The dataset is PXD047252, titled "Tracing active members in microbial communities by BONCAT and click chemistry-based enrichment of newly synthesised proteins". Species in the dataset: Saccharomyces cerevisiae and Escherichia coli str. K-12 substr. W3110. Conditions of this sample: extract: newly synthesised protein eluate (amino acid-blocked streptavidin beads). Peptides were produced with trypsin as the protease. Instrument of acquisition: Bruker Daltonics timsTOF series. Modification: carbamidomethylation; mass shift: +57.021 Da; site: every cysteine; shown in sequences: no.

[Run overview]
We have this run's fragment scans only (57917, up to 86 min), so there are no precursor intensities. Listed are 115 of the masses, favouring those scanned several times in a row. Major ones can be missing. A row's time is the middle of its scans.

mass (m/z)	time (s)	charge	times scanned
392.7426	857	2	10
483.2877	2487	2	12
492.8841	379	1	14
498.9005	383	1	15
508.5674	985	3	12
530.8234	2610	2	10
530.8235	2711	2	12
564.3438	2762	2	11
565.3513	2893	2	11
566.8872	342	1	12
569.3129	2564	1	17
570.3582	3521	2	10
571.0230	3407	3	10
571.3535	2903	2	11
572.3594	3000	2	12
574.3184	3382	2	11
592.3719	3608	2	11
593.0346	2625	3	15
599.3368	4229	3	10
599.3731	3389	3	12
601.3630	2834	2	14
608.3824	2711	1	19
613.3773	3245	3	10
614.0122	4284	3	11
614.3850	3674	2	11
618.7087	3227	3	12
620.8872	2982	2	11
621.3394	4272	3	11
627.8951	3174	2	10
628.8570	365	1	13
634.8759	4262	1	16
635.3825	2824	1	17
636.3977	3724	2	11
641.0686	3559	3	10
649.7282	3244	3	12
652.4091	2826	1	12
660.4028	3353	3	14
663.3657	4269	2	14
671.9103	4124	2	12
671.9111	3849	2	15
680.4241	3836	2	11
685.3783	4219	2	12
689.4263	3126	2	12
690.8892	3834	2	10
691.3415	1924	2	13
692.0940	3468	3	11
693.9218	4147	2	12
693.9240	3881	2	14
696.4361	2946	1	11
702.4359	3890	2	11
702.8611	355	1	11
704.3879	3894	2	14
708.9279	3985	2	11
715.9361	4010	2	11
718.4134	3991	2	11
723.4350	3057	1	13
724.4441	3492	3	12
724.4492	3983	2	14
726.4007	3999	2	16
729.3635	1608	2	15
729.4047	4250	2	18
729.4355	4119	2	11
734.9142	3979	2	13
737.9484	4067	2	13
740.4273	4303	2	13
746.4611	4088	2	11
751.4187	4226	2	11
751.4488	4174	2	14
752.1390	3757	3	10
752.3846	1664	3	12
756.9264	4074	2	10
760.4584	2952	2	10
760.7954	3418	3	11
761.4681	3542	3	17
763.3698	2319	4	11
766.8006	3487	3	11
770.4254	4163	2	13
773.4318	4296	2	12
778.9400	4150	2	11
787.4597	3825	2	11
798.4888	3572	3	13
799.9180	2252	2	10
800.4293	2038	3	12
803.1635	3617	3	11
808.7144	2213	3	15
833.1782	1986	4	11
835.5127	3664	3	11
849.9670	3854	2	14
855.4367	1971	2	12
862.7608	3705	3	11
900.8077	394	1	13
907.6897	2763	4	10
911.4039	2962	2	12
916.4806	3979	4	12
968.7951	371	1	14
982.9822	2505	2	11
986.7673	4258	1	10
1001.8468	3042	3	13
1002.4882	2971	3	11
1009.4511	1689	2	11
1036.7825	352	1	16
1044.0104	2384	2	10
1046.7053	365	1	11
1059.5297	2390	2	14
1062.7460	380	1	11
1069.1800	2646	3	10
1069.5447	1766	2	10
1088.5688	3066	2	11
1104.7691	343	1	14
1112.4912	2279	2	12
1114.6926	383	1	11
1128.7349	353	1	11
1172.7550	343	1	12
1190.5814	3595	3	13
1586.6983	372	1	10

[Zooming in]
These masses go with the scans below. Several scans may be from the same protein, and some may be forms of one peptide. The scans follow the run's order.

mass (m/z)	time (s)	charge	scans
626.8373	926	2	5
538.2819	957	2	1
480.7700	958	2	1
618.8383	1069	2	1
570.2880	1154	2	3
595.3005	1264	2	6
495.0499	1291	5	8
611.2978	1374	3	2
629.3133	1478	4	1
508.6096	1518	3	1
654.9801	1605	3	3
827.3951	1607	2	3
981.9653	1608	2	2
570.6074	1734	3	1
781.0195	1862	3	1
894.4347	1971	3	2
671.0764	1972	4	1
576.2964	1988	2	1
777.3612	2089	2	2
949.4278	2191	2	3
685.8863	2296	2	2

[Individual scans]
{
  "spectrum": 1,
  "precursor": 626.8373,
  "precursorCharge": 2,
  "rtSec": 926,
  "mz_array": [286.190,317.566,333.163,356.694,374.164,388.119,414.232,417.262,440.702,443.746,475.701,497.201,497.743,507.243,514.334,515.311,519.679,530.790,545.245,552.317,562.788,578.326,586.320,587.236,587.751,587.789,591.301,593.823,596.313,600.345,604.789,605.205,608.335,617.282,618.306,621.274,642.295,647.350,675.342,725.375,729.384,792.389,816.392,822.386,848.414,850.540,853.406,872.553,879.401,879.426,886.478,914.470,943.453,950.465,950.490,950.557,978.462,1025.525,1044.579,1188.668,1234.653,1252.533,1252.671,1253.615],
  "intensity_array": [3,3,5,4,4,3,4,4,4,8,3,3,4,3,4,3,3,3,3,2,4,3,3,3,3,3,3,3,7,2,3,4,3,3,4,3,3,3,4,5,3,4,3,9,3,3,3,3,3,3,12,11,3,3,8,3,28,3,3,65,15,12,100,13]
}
Assignments:
m/z 578.33: y5
m/z 417.26: b3
m/z 675.34: b5
m/z 822.39: b6
m/z 879.40: b7
m/z 978.46: b8
m/z 514.33: y5-CH4SO
m/z 914.47: b8-CH4SO
m/z 647.35: a5
m/z 1252.67: parent
Proposed sequence: FLREEM[Oxidation]GVKK
Certainty: good, 90%

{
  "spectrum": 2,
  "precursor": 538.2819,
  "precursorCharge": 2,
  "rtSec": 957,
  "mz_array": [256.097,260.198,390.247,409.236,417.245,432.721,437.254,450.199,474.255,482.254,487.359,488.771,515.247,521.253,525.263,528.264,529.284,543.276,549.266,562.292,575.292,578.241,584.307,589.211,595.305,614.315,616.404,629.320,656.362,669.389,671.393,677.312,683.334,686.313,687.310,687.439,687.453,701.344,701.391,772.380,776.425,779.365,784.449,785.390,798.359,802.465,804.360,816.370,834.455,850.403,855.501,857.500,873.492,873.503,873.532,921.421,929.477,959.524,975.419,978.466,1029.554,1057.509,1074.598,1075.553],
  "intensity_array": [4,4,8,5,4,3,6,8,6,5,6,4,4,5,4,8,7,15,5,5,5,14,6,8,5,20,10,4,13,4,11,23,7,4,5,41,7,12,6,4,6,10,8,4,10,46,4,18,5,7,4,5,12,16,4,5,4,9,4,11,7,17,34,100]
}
Assignments:
m/z 260.20: y2
m/z 487.36: y4
m/z 616.40: y5
m/z 687.44: y6
m/z 802.47: y7
m/z 873.50: y8
m/z 437.25: y8²⁺
m/z 589.21: b6
m/z 816.37: b8
m/z 784.45: y7-H2O
m/z 798.36: b8-H2O
m/z 529.28: parent-H2O²⁺
Proposed sequence: DSADAEKVIK
Certainty: firm, 99%

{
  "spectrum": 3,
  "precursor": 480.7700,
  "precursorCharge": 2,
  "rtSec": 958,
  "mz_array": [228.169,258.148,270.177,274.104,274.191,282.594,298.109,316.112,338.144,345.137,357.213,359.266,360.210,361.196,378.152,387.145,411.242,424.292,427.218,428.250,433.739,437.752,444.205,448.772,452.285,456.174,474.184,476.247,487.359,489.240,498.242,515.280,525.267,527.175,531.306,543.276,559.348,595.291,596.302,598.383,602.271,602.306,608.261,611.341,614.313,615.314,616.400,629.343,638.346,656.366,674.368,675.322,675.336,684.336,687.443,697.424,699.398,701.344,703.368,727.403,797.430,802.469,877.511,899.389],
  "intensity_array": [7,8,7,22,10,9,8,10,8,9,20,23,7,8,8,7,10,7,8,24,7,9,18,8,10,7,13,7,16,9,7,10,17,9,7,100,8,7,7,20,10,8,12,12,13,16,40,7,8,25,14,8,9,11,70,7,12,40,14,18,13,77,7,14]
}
Relative to scan 2, this peptide measures about 115.02 Da lighter. Recurring here: that scan's y4, y5, y6 and y7. Shifted by that mass: scan 2's b6 to 474.18 (b5 here), b8 to 701.34 (b7 here).
Assignments:
m/z 359.27: y3
m/z 487.36: y4
m/z 616.40: y5
m/z 687.44: y6
m/z 802.47: y7
m/z 274.10: b3
m/z 345.14: b4
m/z 474.18: b5
m/z 602.27: b6
m/z 701.34: b7
m/z 598.38: y5-H2O
m/z 428.25: y8-H2O²⁺
m/z 456.17: b5-H2O
m/z 316.11: int(DAE)
m/z 357.21: int(EKV)
m/z 444.21: int(DAEK)
Proposed sequence: SADAEKVIK
Certainty: firm, 99%

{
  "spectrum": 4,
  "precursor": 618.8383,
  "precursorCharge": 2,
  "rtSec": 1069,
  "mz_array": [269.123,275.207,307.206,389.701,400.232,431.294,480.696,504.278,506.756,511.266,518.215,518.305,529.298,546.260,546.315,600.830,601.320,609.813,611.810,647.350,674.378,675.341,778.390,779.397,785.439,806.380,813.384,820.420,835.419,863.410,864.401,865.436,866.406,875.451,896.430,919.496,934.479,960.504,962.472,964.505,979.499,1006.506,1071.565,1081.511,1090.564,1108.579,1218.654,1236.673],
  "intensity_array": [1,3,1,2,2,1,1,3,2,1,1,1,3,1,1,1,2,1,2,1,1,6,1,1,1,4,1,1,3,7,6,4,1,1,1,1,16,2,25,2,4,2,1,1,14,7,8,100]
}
Relative to scan 1, this peptide measures about 16.00 Da lighter. Recurring here: that scan's b5. Shifted by that mass: scan 1's b6 to 806.38, b7 to 863.41, b8 to 962.47.
Assignments:
m/z 275.21: y2
m/z 431.29: y4
m/z 820.42: y7
m/z 675.34: b5
m/z 806.38: b6
m/z 863.41: b7
m/z 962.47: b8
m/z 1090.56: b9
m/z 400.23: b3-NH3
m/z 647.35: a5
m/z 778.39: a6
m/z 934.48: a8
m/z 1236.67: parent
Proposed sequence: FLREEMGVKK
Certainty: firm, 99%

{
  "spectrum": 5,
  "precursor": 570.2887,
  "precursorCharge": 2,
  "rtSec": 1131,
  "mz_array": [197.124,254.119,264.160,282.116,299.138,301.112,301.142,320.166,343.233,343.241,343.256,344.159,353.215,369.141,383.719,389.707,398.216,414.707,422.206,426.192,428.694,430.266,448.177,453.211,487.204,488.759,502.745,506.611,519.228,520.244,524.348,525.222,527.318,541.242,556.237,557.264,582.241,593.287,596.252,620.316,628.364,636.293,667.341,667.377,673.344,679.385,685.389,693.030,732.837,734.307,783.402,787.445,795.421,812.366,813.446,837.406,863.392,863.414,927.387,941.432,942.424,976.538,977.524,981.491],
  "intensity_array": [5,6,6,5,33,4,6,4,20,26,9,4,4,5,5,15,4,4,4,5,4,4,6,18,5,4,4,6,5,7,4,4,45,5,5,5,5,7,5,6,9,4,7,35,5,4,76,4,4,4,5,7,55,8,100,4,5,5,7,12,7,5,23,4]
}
Assignments:
m/z 343.23: y3
m/z 430.27: y4
m/z 527.32: y5
m/z 264.16: y5²⁺
m/z 628.36: y6
m/z 685.39: y7
m/z 813.45: y8
m/z 488.76: y9²⁺
m/z 667.38: y7-H2O
m/z 398.22: y8-H2O²⁺
m/z 299.14: a2
Proposed sequence: YYQGTPSPVK
Certainty: firm, 99%

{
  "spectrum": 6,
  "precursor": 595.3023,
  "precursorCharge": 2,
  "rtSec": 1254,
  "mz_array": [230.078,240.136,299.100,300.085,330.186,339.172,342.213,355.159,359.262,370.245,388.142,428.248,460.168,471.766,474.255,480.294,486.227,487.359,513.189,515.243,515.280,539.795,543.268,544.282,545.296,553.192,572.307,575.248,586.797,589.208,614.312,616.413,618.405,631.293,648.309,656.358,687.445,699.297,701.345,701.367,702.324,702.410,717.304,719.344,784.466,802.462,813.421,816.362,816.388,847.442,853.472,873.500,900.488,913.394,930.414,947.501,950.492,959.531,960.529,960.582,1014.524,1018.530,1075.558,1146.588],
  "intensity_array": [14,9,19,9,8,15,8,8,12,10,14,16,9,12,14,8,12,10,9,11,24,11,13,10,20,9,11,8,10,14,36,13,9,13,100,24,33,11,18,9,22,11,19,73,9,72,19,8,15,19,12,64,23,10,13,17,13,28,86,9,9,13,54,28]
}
Compared with scan 2, this peptide measures about 114.04 Da heavier. The peaks in common include scan 2's y4, y6, y7 and y8. Shifted by that mass: that scan's b8 to 930.41 (b9 here).
Assignments:
m/z 359.26: y3
m/z 487.36: y4
m/z 687.45: y6
m/z 802.46: y7
m/z 873.50: y8
m/z 960.53: y9
m/z 1075.56: y10
m/z 230.08: b2
m/z 388.14: b4
m/z 930.41: b9
m/z 784.47: y7-H2O
m/z 428.25: y8-H2O²⁺
m/z 471.77: y9-H2O²⁺
m/z 299.10: b3-H2O
m/z 913.39: b9-NH3
m/z 586.80: parent-NH3²⁺
Proposed sequence: [Carbamyl]-ADSADAEKVIK
Certainty: good, 85%

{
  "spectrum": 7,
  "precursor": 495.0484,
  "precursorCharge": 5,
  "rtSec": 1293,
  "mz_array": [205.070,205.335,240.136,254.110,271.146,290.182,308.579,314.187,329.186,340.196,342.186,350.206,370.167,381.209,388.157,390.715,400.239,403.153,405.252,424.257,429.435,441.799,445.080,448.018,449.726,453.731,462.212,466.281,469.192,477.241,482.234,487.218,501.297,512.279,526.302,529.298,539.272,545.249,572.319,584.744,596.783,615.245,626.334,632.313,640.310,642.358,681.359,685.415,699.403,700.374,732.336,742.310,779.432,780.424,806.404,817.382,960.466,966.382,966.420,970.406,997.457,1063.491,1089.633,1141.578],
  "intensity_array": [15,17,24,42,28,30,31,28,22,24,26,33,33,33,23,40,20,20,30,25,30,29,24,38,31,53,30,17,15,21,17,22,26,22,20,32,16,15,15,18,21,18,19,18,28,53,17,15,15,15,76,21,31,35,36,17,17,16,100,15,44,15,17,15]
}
Assignments:
m/z 806.40: y7
m/z 966.42: y8
m/z 1063.49: y9
m/z 681.36: y12²⁺
m/z 780.42: b6
m/z 390.72: b6²⁺
m/z 997.46: b8
m/z 572.32: y5-H2O
m/z 400.24: b3-NH3
m/z 626.33: b5-NH3
m/z 462.21: b7-NH3²⁺
m/z 632.31: b11-NH3²⁺
Proposed sequence: IRFPEHCGIGIKPCSEEGTKR
Certainty: good, 90%

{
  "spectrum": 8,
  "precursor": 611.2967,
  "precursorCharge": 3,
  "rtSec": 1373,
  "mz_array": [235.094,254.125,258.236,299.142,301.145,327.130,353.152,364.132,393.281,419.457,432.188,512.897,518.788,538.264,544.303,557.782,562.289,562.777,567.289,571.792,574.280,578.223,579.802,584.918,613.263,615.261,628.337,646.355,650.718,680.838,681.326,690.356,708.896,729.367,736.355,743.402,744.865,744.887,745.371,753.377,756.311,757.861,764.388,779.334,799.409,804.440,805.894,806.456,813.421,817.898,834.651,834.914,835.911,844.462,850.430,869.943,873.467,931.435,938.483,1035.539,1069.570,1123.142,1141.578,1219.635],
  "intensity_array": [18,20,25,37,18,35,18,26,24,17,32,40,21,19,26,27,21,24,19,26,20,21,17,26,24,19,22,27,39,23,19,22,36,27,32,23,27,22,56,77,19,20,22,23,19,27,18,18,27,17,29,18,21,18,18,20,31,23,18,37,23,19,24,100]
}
Compared with scan 5, this peptide measures about 692.31 Da heavier. Moved by the same mass, divided by the ion's charge: scan 5's y3 to 1035.54 (y9 here), y5 to 1219.64 (y11 here), y9²⁺ to 834.91 (y15²⁺ here).
Assignments:
m/z 235.09: y2
m/z 574.28: y5
m/z 938.48: y8
m/z 1035.54: y9
m/z 1219.64: y11
m/z 753.38: y14²⁺
m/z 834.91: y15²⁺
m/z 327.13: b2
m/z 613.26: b5
m/z 799.41: b14²⁺
m/z 680.84: y13-NH3²⁺
m/z 744.87: y14-NH3²⁺
m/z 779.33: b7-H2O
m/z 299.14: a2
Proposed sequence: YYQGTPSPVKHPELTD
Certainty: fair, 70%

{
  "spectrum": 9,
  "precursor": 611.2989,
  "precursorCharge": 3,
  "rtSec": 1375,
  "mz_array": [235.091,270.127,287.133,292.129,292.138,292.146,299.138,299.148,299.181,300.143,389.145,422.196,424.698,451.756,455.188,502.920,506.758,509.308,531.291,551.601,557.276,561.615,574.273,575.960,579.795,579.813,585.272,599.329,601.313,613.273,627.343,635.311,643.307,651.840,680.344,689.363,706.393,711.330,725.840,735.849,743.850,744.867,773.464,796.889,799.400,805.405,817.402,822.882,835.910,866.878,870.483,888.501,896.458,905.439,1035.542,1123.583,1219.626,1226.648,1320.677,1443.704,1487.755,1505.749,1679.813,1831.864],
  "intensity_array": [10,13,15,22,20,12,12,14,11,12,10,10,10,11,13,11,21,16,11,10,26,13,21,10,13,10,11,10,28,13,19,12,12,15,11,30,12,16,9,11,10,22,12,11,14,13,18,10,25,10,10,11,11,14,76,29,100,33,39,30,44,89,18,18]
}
Compared with scan 5, this peptide measures about 692.31 Da heavier. Shifted by that mass: scan 5's y3 to 1035.54 (y9 here), y5 to 1219.63 (y11 here), y6 to 1320.68 (y12 here), y8 to 1505.75 (y14 here).
Assignments:
m/z 235.09: y2
m/z 574.27: y5
m/z 711.33: y6
m/z 1035.54: y9
m/z 1219.63: y11
m/z 1320.68: y12
m/z 689.36: y13²⁺
m/z 1505.75: y14
m/z 455.19: b3
m/z 799.40: b14²⁺
m/z 601.31: y11-H2O²⁺
m/z 651.84: y12-H2O²⁺
m/z 680.34: y13-H2O²⁺
m/z 1487.76: y14-H2O
m/z 744.87: y14-NH3²⁺
m/z 299.14: a2
m/z 287.13: int(QGT)
m/z 292.13: int(YQ)
m/z 509.31: int(PSPVK)
Proposed sequence: YYQGTPSPVKHPELTD
Certainty: firm, 99%

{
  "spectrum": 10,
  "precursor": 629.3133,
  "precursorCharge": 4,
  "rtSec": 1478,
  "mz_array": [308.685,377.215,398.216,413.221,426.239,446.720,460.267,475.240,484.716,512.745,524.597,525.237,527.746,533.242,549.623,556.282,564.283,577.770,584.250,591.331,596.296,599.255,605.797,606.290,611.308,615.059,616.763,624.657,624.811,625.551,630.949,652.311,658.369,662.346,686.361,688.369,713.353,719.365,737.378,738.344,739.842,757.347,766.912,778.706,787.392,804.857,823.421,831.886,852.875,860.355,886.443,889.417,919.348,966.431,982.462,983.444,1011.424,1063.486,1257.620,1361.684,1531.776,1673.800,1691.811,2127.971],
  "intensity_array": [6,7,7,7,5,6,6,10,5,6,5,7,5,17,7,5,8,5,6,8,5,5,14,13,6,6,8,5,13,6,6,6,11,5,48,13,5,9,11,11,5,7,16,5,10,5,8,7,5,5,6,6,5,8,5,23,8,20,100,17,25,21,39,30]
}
Assignments:
m/z 719.37: y6
m/z 966.43: y8
m/z 1063.49: y9
m/z 596.30: y10²⁺
m/z 1361.68: y12
m/z 1531.78: y14
m/z 1691.81: y15
m/z 460.27: b3
m/z 686.36: b5
m/z 823.42: b6
m/z 983.44: b7
m/z 605.80: b10²⁺
m/z 662.35: b11²⁺
m/z 1673.80: y15-H2O
m/z 889.42: b15-H2O²⁺
m/z 658.37: a5
m/z 624.81: parent-H2O⁴⁺
m/z 1257.62: parent²⁺
Proposed sequence: [Carbamyl]-IRFPEHCGIGIKPCSEEGTKR
Certainty: good, 85%

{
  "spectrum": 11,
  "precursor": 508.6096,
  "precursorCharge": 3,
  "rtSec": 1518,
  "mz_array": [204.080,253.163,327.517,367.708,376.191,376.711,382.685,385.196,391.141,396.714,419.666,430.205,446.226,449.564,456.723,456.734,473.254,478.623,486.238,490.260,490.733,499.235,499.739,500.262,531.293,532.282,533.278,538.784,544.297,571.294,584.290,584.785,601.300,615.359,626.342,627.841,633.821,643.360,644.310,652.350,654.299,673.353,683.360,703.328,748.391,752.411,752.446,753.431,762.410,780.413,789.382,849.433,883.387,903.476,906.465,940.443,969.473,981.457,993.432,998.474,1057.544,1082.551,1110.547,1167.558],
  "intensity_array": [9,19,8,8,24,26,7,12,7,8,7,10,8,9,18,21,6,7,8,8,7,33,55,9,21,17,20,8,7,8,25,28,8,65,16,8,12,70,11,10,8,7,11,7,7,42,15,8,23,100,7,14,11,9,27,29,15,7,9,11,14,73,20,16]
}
Assignments:
m/z 643.36: b5
m/z 780.41: b6
m/z 940.44: b7
m/z 499.24: b8²⁺
m/z 1110.55: b9
m/z 1167.56: b10
m/z 584.29: b10²⁺
m/z 253.16: b2-NH3
m/z 615.36: a5
m/z 1082.55: a9
m/z 762.41: parent²⁺
Proposed sequence: IRFPEHCGIGIKP
Certainty: good, 95%

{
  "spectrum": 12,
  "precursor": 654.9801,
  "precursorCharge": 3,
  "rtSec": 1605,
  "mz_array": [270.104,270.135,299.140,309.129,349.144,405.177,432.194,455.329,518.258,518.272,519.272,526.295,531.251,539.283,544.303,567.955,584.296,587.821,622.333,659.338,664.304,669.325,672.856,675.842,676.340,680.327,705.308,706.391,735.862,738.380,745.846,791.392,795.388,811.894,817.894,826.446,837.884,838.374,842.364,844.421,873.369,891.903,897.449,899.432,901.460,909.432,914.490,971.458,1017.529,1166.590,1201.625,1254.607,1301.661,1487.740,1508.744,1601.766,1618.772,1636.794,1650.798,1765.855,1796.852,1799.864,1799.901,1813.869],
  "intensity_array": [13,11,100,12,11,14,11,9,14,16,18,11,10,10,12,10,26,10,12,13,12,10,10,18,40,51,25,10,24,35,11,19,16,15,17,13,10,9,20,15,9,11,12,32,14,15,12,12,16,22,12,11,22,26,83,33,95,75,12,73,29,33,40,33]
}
Relative to scan 9, this peptide measures about 131.04 Da heavier. Moved by the same mass: scan 9's y5 to 705.31 (y6 here), y6 to 842.36 (y7 here), y9 to 1166.59 (y10 here), y14 to 1636.79 (y15 here).
Assignments:
m/z 705.31: y6
m/z 842.36: y7
m/z 1166.59: y10
m/z 675.84: y12²⁺
m/z 1508.74: y14
m/z 1636.79: y15
m/z 1799.86: y16
m/z 1813.87: b16
m/z 1618.77: y15-H2O
m/z 309.13: b2-H2O
m/z 669.33: b12-H2O²⁺
m/z 1796.85: b16-NH3
m/z 299.14: a2
Proposed sequence: YYQGTPSPVKHPELTDM
Certainty: firm, 99%

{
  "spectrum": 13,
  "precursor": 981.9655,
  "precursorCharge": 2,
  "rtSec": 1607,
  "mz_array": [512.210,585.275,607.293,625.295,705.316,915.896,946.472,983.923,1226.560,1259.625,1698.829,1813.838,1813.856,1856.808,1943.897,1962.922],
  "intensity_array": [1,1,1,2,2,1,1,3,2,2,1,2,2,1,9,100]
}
Assignments:
m/z 705.32: y6
m/z 512.21: b4
m/z 1698.83: b15
m/z 1813.86: b16
m/z 1962.92: parent
Proposed sequence: YYQGTPSPVKHPELTDM
Certainty: fair, 80%

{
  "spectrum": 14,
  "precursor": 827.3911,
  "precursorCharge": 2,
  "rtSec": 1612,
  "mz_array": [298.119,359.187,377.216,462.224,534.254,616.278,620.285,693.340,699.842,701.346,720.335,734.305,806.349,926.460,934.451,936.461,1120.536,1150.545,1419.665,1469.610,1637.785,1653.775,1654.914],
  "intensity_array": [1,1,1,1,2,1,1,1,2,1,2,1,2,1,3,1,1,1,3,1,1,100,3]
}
Assignments:
m/z 462.22: y4
m/z 620.29: y6
m/z 806.35: y8
m/z 934.45: y9
m/z 1120.54: y10
m/z 1419.67: y13
m/z 534.25: b5
m/z 720.34: b6
m/z 616.28: y11-H2O²⁺
m/z 701.35: y13-H2O²⁺
m/z 1653.78: parent
Proposed sequence: YAGIEWKADSADAEK
Certainty: good, 90%

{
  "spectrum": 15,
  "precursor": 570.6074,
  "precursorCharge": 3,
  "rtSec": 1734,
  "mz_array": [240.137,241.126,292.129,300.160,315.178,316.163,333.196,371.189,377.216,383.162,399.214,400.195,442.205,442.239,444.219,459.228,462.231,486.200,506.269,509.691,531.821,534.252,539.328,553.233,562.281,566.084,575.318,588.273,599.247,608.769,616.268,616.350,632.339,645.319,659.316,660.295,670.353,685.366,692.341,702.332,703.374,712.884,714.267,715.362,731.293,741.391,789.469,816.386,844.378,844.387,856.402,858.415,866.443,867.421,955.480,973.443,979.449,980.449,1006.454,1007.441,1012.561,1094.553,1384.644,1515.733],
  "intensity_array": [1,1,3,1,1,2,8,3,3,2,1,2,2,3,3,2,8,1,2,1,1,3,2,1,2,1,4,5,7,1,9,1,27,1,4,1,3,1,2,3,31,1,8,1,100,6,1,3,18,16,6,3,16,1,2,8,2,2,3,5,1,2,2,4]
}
Assignments:
m/z 333.20: y2
m/z 462.23: y3
m/z 575.32: y4
m/z 632.34: y5
m/z 703.37: y6
m/z 866.44: y7
m/z 1094.55: y9
m/z 400.20: b3
m/z 616.27: b5
m/z 731.29: b6
m/z 844.38: b7
m/z 1007.44: b8
m/z 315.18: y2-H2O
m/z 316.16: y2-NH3
m/z 444.22: y3-H2O
m/z 685.37: y6-H2O
m/z 383.16: b3-NH3
m/z 599.25: b5-NH3
m/z 714.27: b6-NH3
m/z 588.27: a5
m/z 816.39: a7
m/z 979.45: a8
m/z 292.13: int(YAG)
m/z 371.19: int(AGIE)
m/z 980.45: a8 13C
Proposed sequence: RENSEDIYAGIEWK
Certainty: firm, 99%

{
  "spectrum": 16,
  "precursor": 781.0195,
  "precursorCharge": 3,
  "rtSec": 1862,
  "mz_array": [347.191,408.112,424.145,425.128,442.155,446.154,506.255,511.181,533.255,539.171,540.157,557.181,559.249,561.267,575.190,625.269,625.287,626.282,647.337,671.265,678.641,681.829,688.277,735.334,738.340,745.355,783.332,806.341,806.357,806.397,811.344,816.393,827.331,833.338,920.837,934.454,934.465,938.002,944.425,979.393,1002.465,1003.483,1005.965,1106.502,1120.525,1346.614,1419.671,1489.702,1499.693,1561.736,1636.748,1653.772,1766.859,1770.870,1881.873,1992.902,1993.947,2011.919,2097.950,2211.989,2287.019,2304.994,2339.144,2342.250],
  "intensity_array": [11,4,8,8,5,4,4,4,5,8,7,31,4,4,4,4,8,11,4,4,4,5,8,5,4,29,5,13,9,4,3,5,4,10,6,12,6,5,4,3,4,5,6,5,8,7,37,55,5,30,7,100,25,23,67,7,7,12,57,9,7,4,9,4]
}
Compared with scan 14, this peptide measures about 687.27 Da heavier. The peaks in common include that scan's y8, y10 and y13.
Assignments:
m/z 347.19: y3
m/z 533.26: y5
m/z 806.36: y8
m/z 1120.53: y10
m/z 625.29: y11²⁺
m/z 681.83: y12²⁺
m/z 1419.67: y13
m/z 1653.77: y15
m/z 1766.86: y16
m/z 1881.87: y17
m/z 1005.97: y18²⁺
m/z 2097.95: y19
m/z 2211.99: y20
m/z 1106.50: y20²⁺
m/z 575.19: b5
m/z 688.28: b6
m/z 979.39: b9
m/z 1636.75: y15-NH3
m/z 1992.90: y18-H2O
m/z 442.16: b4-H2O
m/z 557.18: b5-H2O
m/z 446.15: int(NSED)
Proposed sequence: ENSEDIYAGIEWKADSADAEK
Certainty: firm, 99%
Another precursor seems to contribute: IGDLCWAAGDQQAR (2+, m/z 780.86): b5 559.25, y7 745.36, y8 816.39, b9 944.43, y9 1002.47

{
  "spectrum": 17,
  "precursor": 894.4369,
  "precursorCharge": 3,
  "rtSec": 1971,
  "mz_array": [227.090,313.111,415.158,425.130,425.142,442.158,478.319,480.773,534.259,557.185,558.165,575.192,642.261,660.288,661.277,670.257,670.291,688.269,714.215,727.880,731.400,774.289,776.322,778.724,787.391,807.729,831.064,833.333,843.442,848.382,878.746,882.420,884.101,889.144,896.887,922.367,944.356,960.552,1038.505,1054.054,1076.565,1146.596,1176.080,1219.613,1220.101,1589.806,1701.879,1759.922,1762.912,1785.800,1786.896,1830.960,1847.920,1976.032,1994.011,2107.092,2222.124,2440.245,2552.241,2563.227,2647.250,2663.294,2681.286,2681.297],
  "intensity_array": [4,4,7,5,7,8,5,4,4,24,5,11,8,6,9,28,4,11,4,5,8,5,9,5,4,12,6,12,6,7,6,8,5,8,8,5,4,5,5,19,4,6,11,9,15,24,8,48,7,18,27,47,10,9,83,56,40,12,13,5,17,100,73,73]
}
Relative to scan 16, this peptide measures about 340.25 Da heavier. Shared peaks include that scan's b5 and b6. Moved by the same mass: scan 16's y8 to 1146.60 (y11 here), y13 to 1759.92 (y16 here), y15 to 1994.01 (y18 here), y16 to 2107.09 (y19 here), y17 to 2222.12 (y20 here).
Assignments:
m/z 960.55: y9
m/z 480.77: y9²⁺
m/z 1146.60: y11
m/z 1589.81: y14
m/z 1759.92: y16
m/z 1830.96: y17
m/z 1994.01: y18
m/z 2107.09: y19
m/z 1054.05: y19²⁺
m/z 2222.12: y20
m/z 1176.08: y21²⁺
m/z 1219.61: y22²⁺
m/z 2552.24: y23
m/z 575.19: b5
m/z 688.27: b6
m/z 922.37: b8
m/z 843.44: y15-NH3²⁺
m/z 1976.03: y18-H2O
m/z 313.11: b3-H2O
m/z 442.16: b4-H2O
m/z 557.19: b5-H2O
m/z 558.17: b5-NH3
m/z 670.26: b6-H2O
m/z 833.33: b7-H2O
m/z 2681.29: parent
Proposed sequence: ENSEDIYAGIEWKADSADAEKVIK
Certainty: good, 90%

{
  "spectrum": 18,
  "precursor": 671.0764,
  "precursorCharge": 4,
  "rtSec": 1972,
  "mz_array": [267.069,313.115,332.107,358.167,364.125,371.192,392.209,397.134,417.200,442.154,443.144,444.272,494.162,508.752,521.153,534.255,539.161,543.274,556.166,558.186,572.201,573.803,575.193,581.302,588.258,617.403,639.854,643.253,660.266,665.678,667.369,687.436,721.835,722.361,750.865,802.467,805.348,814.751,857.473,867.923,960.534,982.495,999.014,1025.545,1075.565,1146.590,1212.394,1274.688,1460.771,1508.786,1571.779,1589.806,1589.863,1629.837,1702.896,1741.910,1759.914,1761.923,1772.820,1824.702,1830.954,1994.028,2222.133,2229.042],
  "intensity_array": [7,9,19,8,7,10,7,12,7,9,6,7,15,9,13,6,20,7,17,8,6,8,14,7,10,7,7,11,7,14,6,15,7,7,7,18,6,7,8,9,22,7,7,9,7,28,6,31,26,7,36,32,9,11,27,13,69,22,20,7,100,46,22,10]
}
The same neutral mass as scan 17, in a different charge state and at about the same time. Recurring here: scan 17's b5, y9, y11, y14, y16, y17, y18 and y20.
Assignments:
m/z 687.44: y6
m/z 802.47: y7
m/z 960.53: y9
m/z 1075.57: y10
m/z 1146.59: y11
m/z 573.80: y11²⁺
m/z 1274.69: y12
m/z 1460.77: y13
m/z 1589.81: y14
m/z 1702.90: y15
m/z 1759.91: y16
m/z 1830.95: y17
m/z 1994.03: y18
m/z 2222.13: y20
m/z 575.19: b5
m/z 1571.78: y14-H2O
m/z 1741.91: y16-H2O
m/z 313.12: b3-H2O
m/z 442.15: b4-H2O
m/z 443.14: b4-NH3
m/z 332.11: int(SED)
m/z 371.19: int(AGIE)
Proposed sequence: ENSEDIYAGIEWKADSADAEKVIK
Certainty: firm, 99%

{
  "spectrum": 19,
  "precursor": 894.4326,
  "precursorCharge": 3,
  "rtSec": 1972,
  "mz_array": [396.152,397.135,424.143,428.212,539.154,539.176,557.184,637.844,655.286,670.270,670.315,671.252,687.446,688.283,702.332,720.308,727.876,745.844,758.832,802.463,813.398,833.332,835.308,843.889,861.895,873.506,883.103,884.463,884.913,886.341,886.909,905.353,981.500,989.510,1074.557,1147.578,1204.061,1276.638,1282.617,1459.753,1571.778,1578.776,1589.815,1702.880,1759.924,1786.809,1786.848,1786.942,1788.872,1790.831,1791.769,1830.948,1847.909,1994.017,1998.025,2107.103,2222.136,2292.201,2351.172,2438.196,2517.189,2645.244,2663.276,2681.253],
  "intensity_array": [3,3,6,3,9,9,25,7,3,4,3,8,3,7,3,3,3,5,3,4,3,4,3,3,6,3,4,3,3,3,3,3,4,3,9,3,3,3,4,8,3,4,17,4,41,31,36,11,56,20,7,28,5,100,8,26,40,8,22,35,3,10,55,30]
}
Same neutral mass as scan 18, in a different charge state and at about the same time. The peaks in common include scan 18's y6, y7, y14, y15, y16, y17, y18 and y20.
Assignments:
m/z 687.45: y6
m/z 802.46: y7
m/z 873.51: y8
m/z 637.84: y12²⁺
m/z 1589.82: y14
m/z 1702.88: y15
m/z 1759.92: y16
m/z 1830.95: y17
m/z 1994.02: y18
m/z 2107.10: y19
m/z 2222.14: y20
m/z 2351.17: y21
m/z 2438.20: y22
m/z 1276.64: y23²⁺
m/z 688.28: b6
m/z 1571.78: y14-H2O
m/z 557.18: b5-H2O
m/z 670.27: b6-H2O
m/z 671.25: b6-NH3
m/z 833.33: b7-H2O
m/z 905.35: b8-NH3
m/z 1791.77: b16-NH3
m/z 2517.19: b23-H2O
Proposed sequence: ENSEDIYAGIEWKADSADAEKVIK
Certainty: firm, 99%

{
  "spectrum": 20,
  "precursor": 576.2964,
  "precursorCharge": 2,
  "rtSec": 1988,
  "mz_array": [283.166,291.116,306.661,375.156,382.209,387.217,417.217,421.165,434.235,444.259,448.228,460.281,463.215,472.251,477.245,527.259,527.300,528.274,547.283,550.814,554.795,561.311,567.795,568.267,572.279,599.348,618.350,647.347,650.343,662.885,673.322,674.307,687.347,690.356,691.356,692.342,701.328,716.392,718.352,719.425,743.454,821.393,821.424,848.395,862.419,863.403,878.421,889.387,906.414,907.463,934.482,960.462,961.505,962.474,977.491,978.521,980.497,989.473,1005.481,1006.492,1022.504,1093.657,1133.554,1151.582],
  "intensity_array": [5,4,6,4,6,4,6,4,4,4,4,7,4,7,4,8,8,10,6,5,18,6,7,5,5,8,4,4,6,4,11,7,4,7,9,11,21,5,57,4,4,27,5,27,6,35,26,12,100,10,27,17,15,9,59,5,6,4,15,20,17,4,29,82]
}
Assignments:
m/z 434.24: y4
m/z 692.34: y6
m/z 961.51: y8
m/z 718.35: b5
m/z 906.41: b7
m/z 1005.48: b8
m/z 417.22: y4-NH3
m/z 674.31: y6-H2O
m/z 472.25: y8-H2O²⁺
m/z 572.28: b4-NH3
m/z 701.33: b5-NH3
m/z 889.39: b7-NH3
m/z 690.36: a5
m/z 878.42: a7
m/z 977.49: a8
m/z 567.80: parent-NH3²⁺
m/z 1151.58: parent
m/z 528.27: int(LREE)
Proposed sequence: [Carbamyl]-FLREEMGVK
Certainty: good, 85%

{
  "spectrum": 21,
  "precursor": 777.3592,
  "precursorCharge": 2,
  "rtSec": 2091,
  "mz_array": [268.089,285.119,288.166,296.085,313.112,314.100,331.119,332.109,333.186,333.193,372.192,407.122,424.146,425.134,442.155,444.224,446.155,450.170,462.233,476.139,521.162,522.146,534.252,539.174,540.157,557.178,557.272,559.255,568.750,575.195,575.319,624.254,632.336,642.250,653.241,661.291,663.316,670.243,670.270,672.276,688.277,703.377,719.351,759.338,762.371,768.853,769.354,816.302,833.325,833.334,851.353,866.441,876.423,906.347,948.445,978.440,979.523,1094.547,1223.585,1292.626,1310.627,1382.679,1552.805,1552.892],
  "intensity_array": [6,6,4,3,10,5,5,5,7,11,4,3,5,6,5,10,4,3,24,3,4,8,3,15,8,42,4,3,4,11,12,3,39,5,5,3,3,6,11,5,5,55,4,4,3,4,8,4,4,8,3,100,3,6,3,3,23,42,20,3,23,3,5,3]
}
Compared with scan 15, this peptide measures about 156.10 Da lighter. The peaks in common include that scan's y2, y3, y4, y5, y6, y7 and y9. Shifted by that mass: that scan's b6 to 575.20 (b5 here), b7 to 688.28 (b6 here).
Assignments:
m/z 333.19: y2
m/z 462.23: y3
m/z 575.32: y4
m/z 632.34: y5
m/z 703.38: y6
m/z 866.44: y7
m/z 979.52: y8
m/z 1094.55: y9
m/z 1223.59: y10
m/z 1310.63: y11
m/z 575.20: b5
m/z 688.28: b6
m/z 444.22: y3-H2O
m/z 1292.63: y11-H2O
m/z 313.11: b3-H2O
m/z 314.10: b3-NH3
m/z 442.16: b4-H2O
m/z 557.18: b5-H2O
m/z 670.27: b6-H2O
m/z 833.33: b7-H2O
m/z 768.85: parent-NH3²⁺
m/z 332.11: int(SED)
Proposed sequence: ENSEDIYAGIEWK
Certainty: firm, 99%

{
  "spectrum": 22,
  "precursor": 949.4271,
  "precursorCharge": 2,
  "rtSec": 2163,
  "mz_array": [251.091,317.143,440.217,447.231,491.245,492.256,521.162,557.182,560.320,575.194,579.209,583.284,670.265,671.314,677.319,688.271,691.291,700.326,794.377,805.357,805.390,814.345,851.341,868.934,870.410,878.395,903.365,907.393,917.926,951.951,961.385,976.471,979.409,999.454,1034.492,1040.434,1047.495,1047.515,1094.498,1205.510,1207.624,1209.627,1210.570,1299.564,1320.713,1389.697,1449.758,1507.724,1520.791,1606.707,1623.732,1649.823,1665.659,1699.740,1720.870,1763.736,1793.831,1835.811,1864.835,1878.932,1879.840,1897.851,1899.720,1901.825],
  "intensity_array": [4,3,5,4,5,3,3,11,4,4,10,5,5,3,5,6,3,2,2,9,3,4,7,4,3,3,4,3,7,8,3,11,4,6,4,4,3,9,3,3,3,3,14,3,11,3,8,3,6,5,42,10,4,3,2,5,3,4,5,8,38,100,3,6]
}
Against scan 21, the neutral mass is about 344.14 Da heavier. Recurring here: scan 21's b5 and b6. Shifted by that mass: scan 21's y2 to 677.32 (y6 here), y5 to 976.47 (y9 here), y6 to 1047.52 (y10 here), y7 to 1210.57 (y11 here).
Assignments:
m/z 491.25: y5
m/z 677.32: y6
m/z 976.47: y9
m/z 1047.52: y10
m/z 1210.57: y11
m/z 575.19: b5
m/z 688.27: b6
m/z 851.34: b7
m/z 979.41: b9
m/z 1606.71: b14
m/z 557.18: b5-H2O
m/z 670.27: b6-H2O
m/z 961.39: b9-H2O
m/z 1897.85: parent
Proposed sequence: ENSEDIYAGIEWKADSA
Certainty: firm, 99%

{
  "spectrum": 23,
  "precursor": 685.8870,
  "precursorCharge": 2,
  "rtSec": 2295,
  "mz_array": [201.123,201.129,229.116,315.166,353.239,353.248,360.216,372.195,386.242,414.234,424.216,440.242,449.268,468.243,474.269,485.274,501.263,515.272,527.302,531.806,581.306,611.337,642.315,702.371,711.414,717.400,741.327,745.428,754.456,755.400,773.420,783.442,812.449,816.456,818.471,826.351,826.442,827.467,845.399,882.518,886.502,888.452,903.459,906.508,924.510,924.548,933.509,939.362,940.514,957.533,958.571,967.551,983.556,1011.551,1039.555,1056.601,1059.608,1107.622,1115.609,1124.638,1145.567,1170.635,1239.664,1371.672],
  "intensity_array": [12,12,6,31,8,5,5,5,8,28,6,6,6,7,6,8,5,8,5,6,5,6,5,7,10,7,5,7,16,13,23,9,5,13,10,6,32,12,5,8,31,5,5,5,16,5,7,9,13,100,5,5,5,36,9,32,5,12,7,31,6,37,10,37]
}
Assignments:
m/z 360.22: y3
m/z 773.42: y6
m/z 886.50: y7
m/z 957.53: y8
m/z 1056.60: y9
m/z 1170.64: y10
m/z 201.12: b2
m/z 315.17: b3
m/z 414.23: b4
m/z 485.27: b5
m/z 754.46: b7
m/z 882.52: b8
m/z 1011.55: b9
m/z 1124.64: b10
m/z 1239.66: b11
m/z 229.12: y2-H2O
m/z 755.40: y6-H2O
m/z 940.51: y8-NH3
m/z 468.24: b5-NH3
m/z 1107.62: b10-NH3
m/z 611.34: b11-H2O²⁺
m/z 386.24: a4
m/z 983.56: a9
Proposed sequence: SLNVALRQELDL
Certainty: firm, 99%

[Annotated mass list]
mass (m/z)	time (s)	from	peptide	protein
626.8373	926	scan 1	FLREEM[Oxidation]GVKK	icd
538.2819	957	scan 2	DSADAEKVIK	icd
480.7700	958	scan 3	SADAEKVIK	icd
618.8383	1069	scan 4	FLREEMGVKK	icd
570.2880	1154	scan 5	YYQGTPSPVK	icd
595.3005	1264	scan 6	[Carbamyl]-ADSADAEKVIK	icd
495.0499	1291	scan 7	IRFPEHCGIGIKPCSEEGTKR	icd
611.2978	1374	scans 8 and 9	YYQGTPSPVKHPELTD	icd
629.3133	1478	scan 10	[Carbamyl]-IRFPEHCGIGIKPCSEEGTKR	icd
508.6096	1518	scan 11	IRFPEHCGIGIKP	icd
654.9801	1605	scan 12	YYQGTPSPVKHPELTDM	icd
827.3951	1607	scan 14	YAGIEWKADSADAEK	icd
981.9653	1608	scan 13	YYQGTPSPVKHPELTDM (uncertain)	icd, if the peptide is right
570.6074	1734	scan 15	RENSEDIYAGIEWK	icd
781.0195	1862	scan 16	ENSEDIYAGIEWKADSADAEK	icd
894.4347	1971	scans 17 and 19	ENSEDIYAGIEWKADSADAEKVIK	icd
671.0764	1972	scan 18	ENSEDIYAGIEWKADSADAEKVIK	icd
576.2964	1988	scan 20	[Carbamyl]-FLREEMGVK	icd
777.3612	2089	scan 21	ENSEDIYAGIEWK	icd
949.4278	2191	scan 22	ENSEDIYAGIEWKADSA	icd
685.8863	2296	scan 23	SLNVALRQELDL	icd

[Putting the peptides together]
- Scans 1, 2, 3, 4, 5, 6, 7, 9, 10, 11, 12, 14, 15, 16, 17, 18, 19, 20, 21, 22 and 23: 17 peptides of Isocitrate dehydrogenase [NADP] (icd, P08200). These scans cover residues 113-124, 133-149 and 153-208 of its 416 residues. Scans 8 and 13 may belong here too.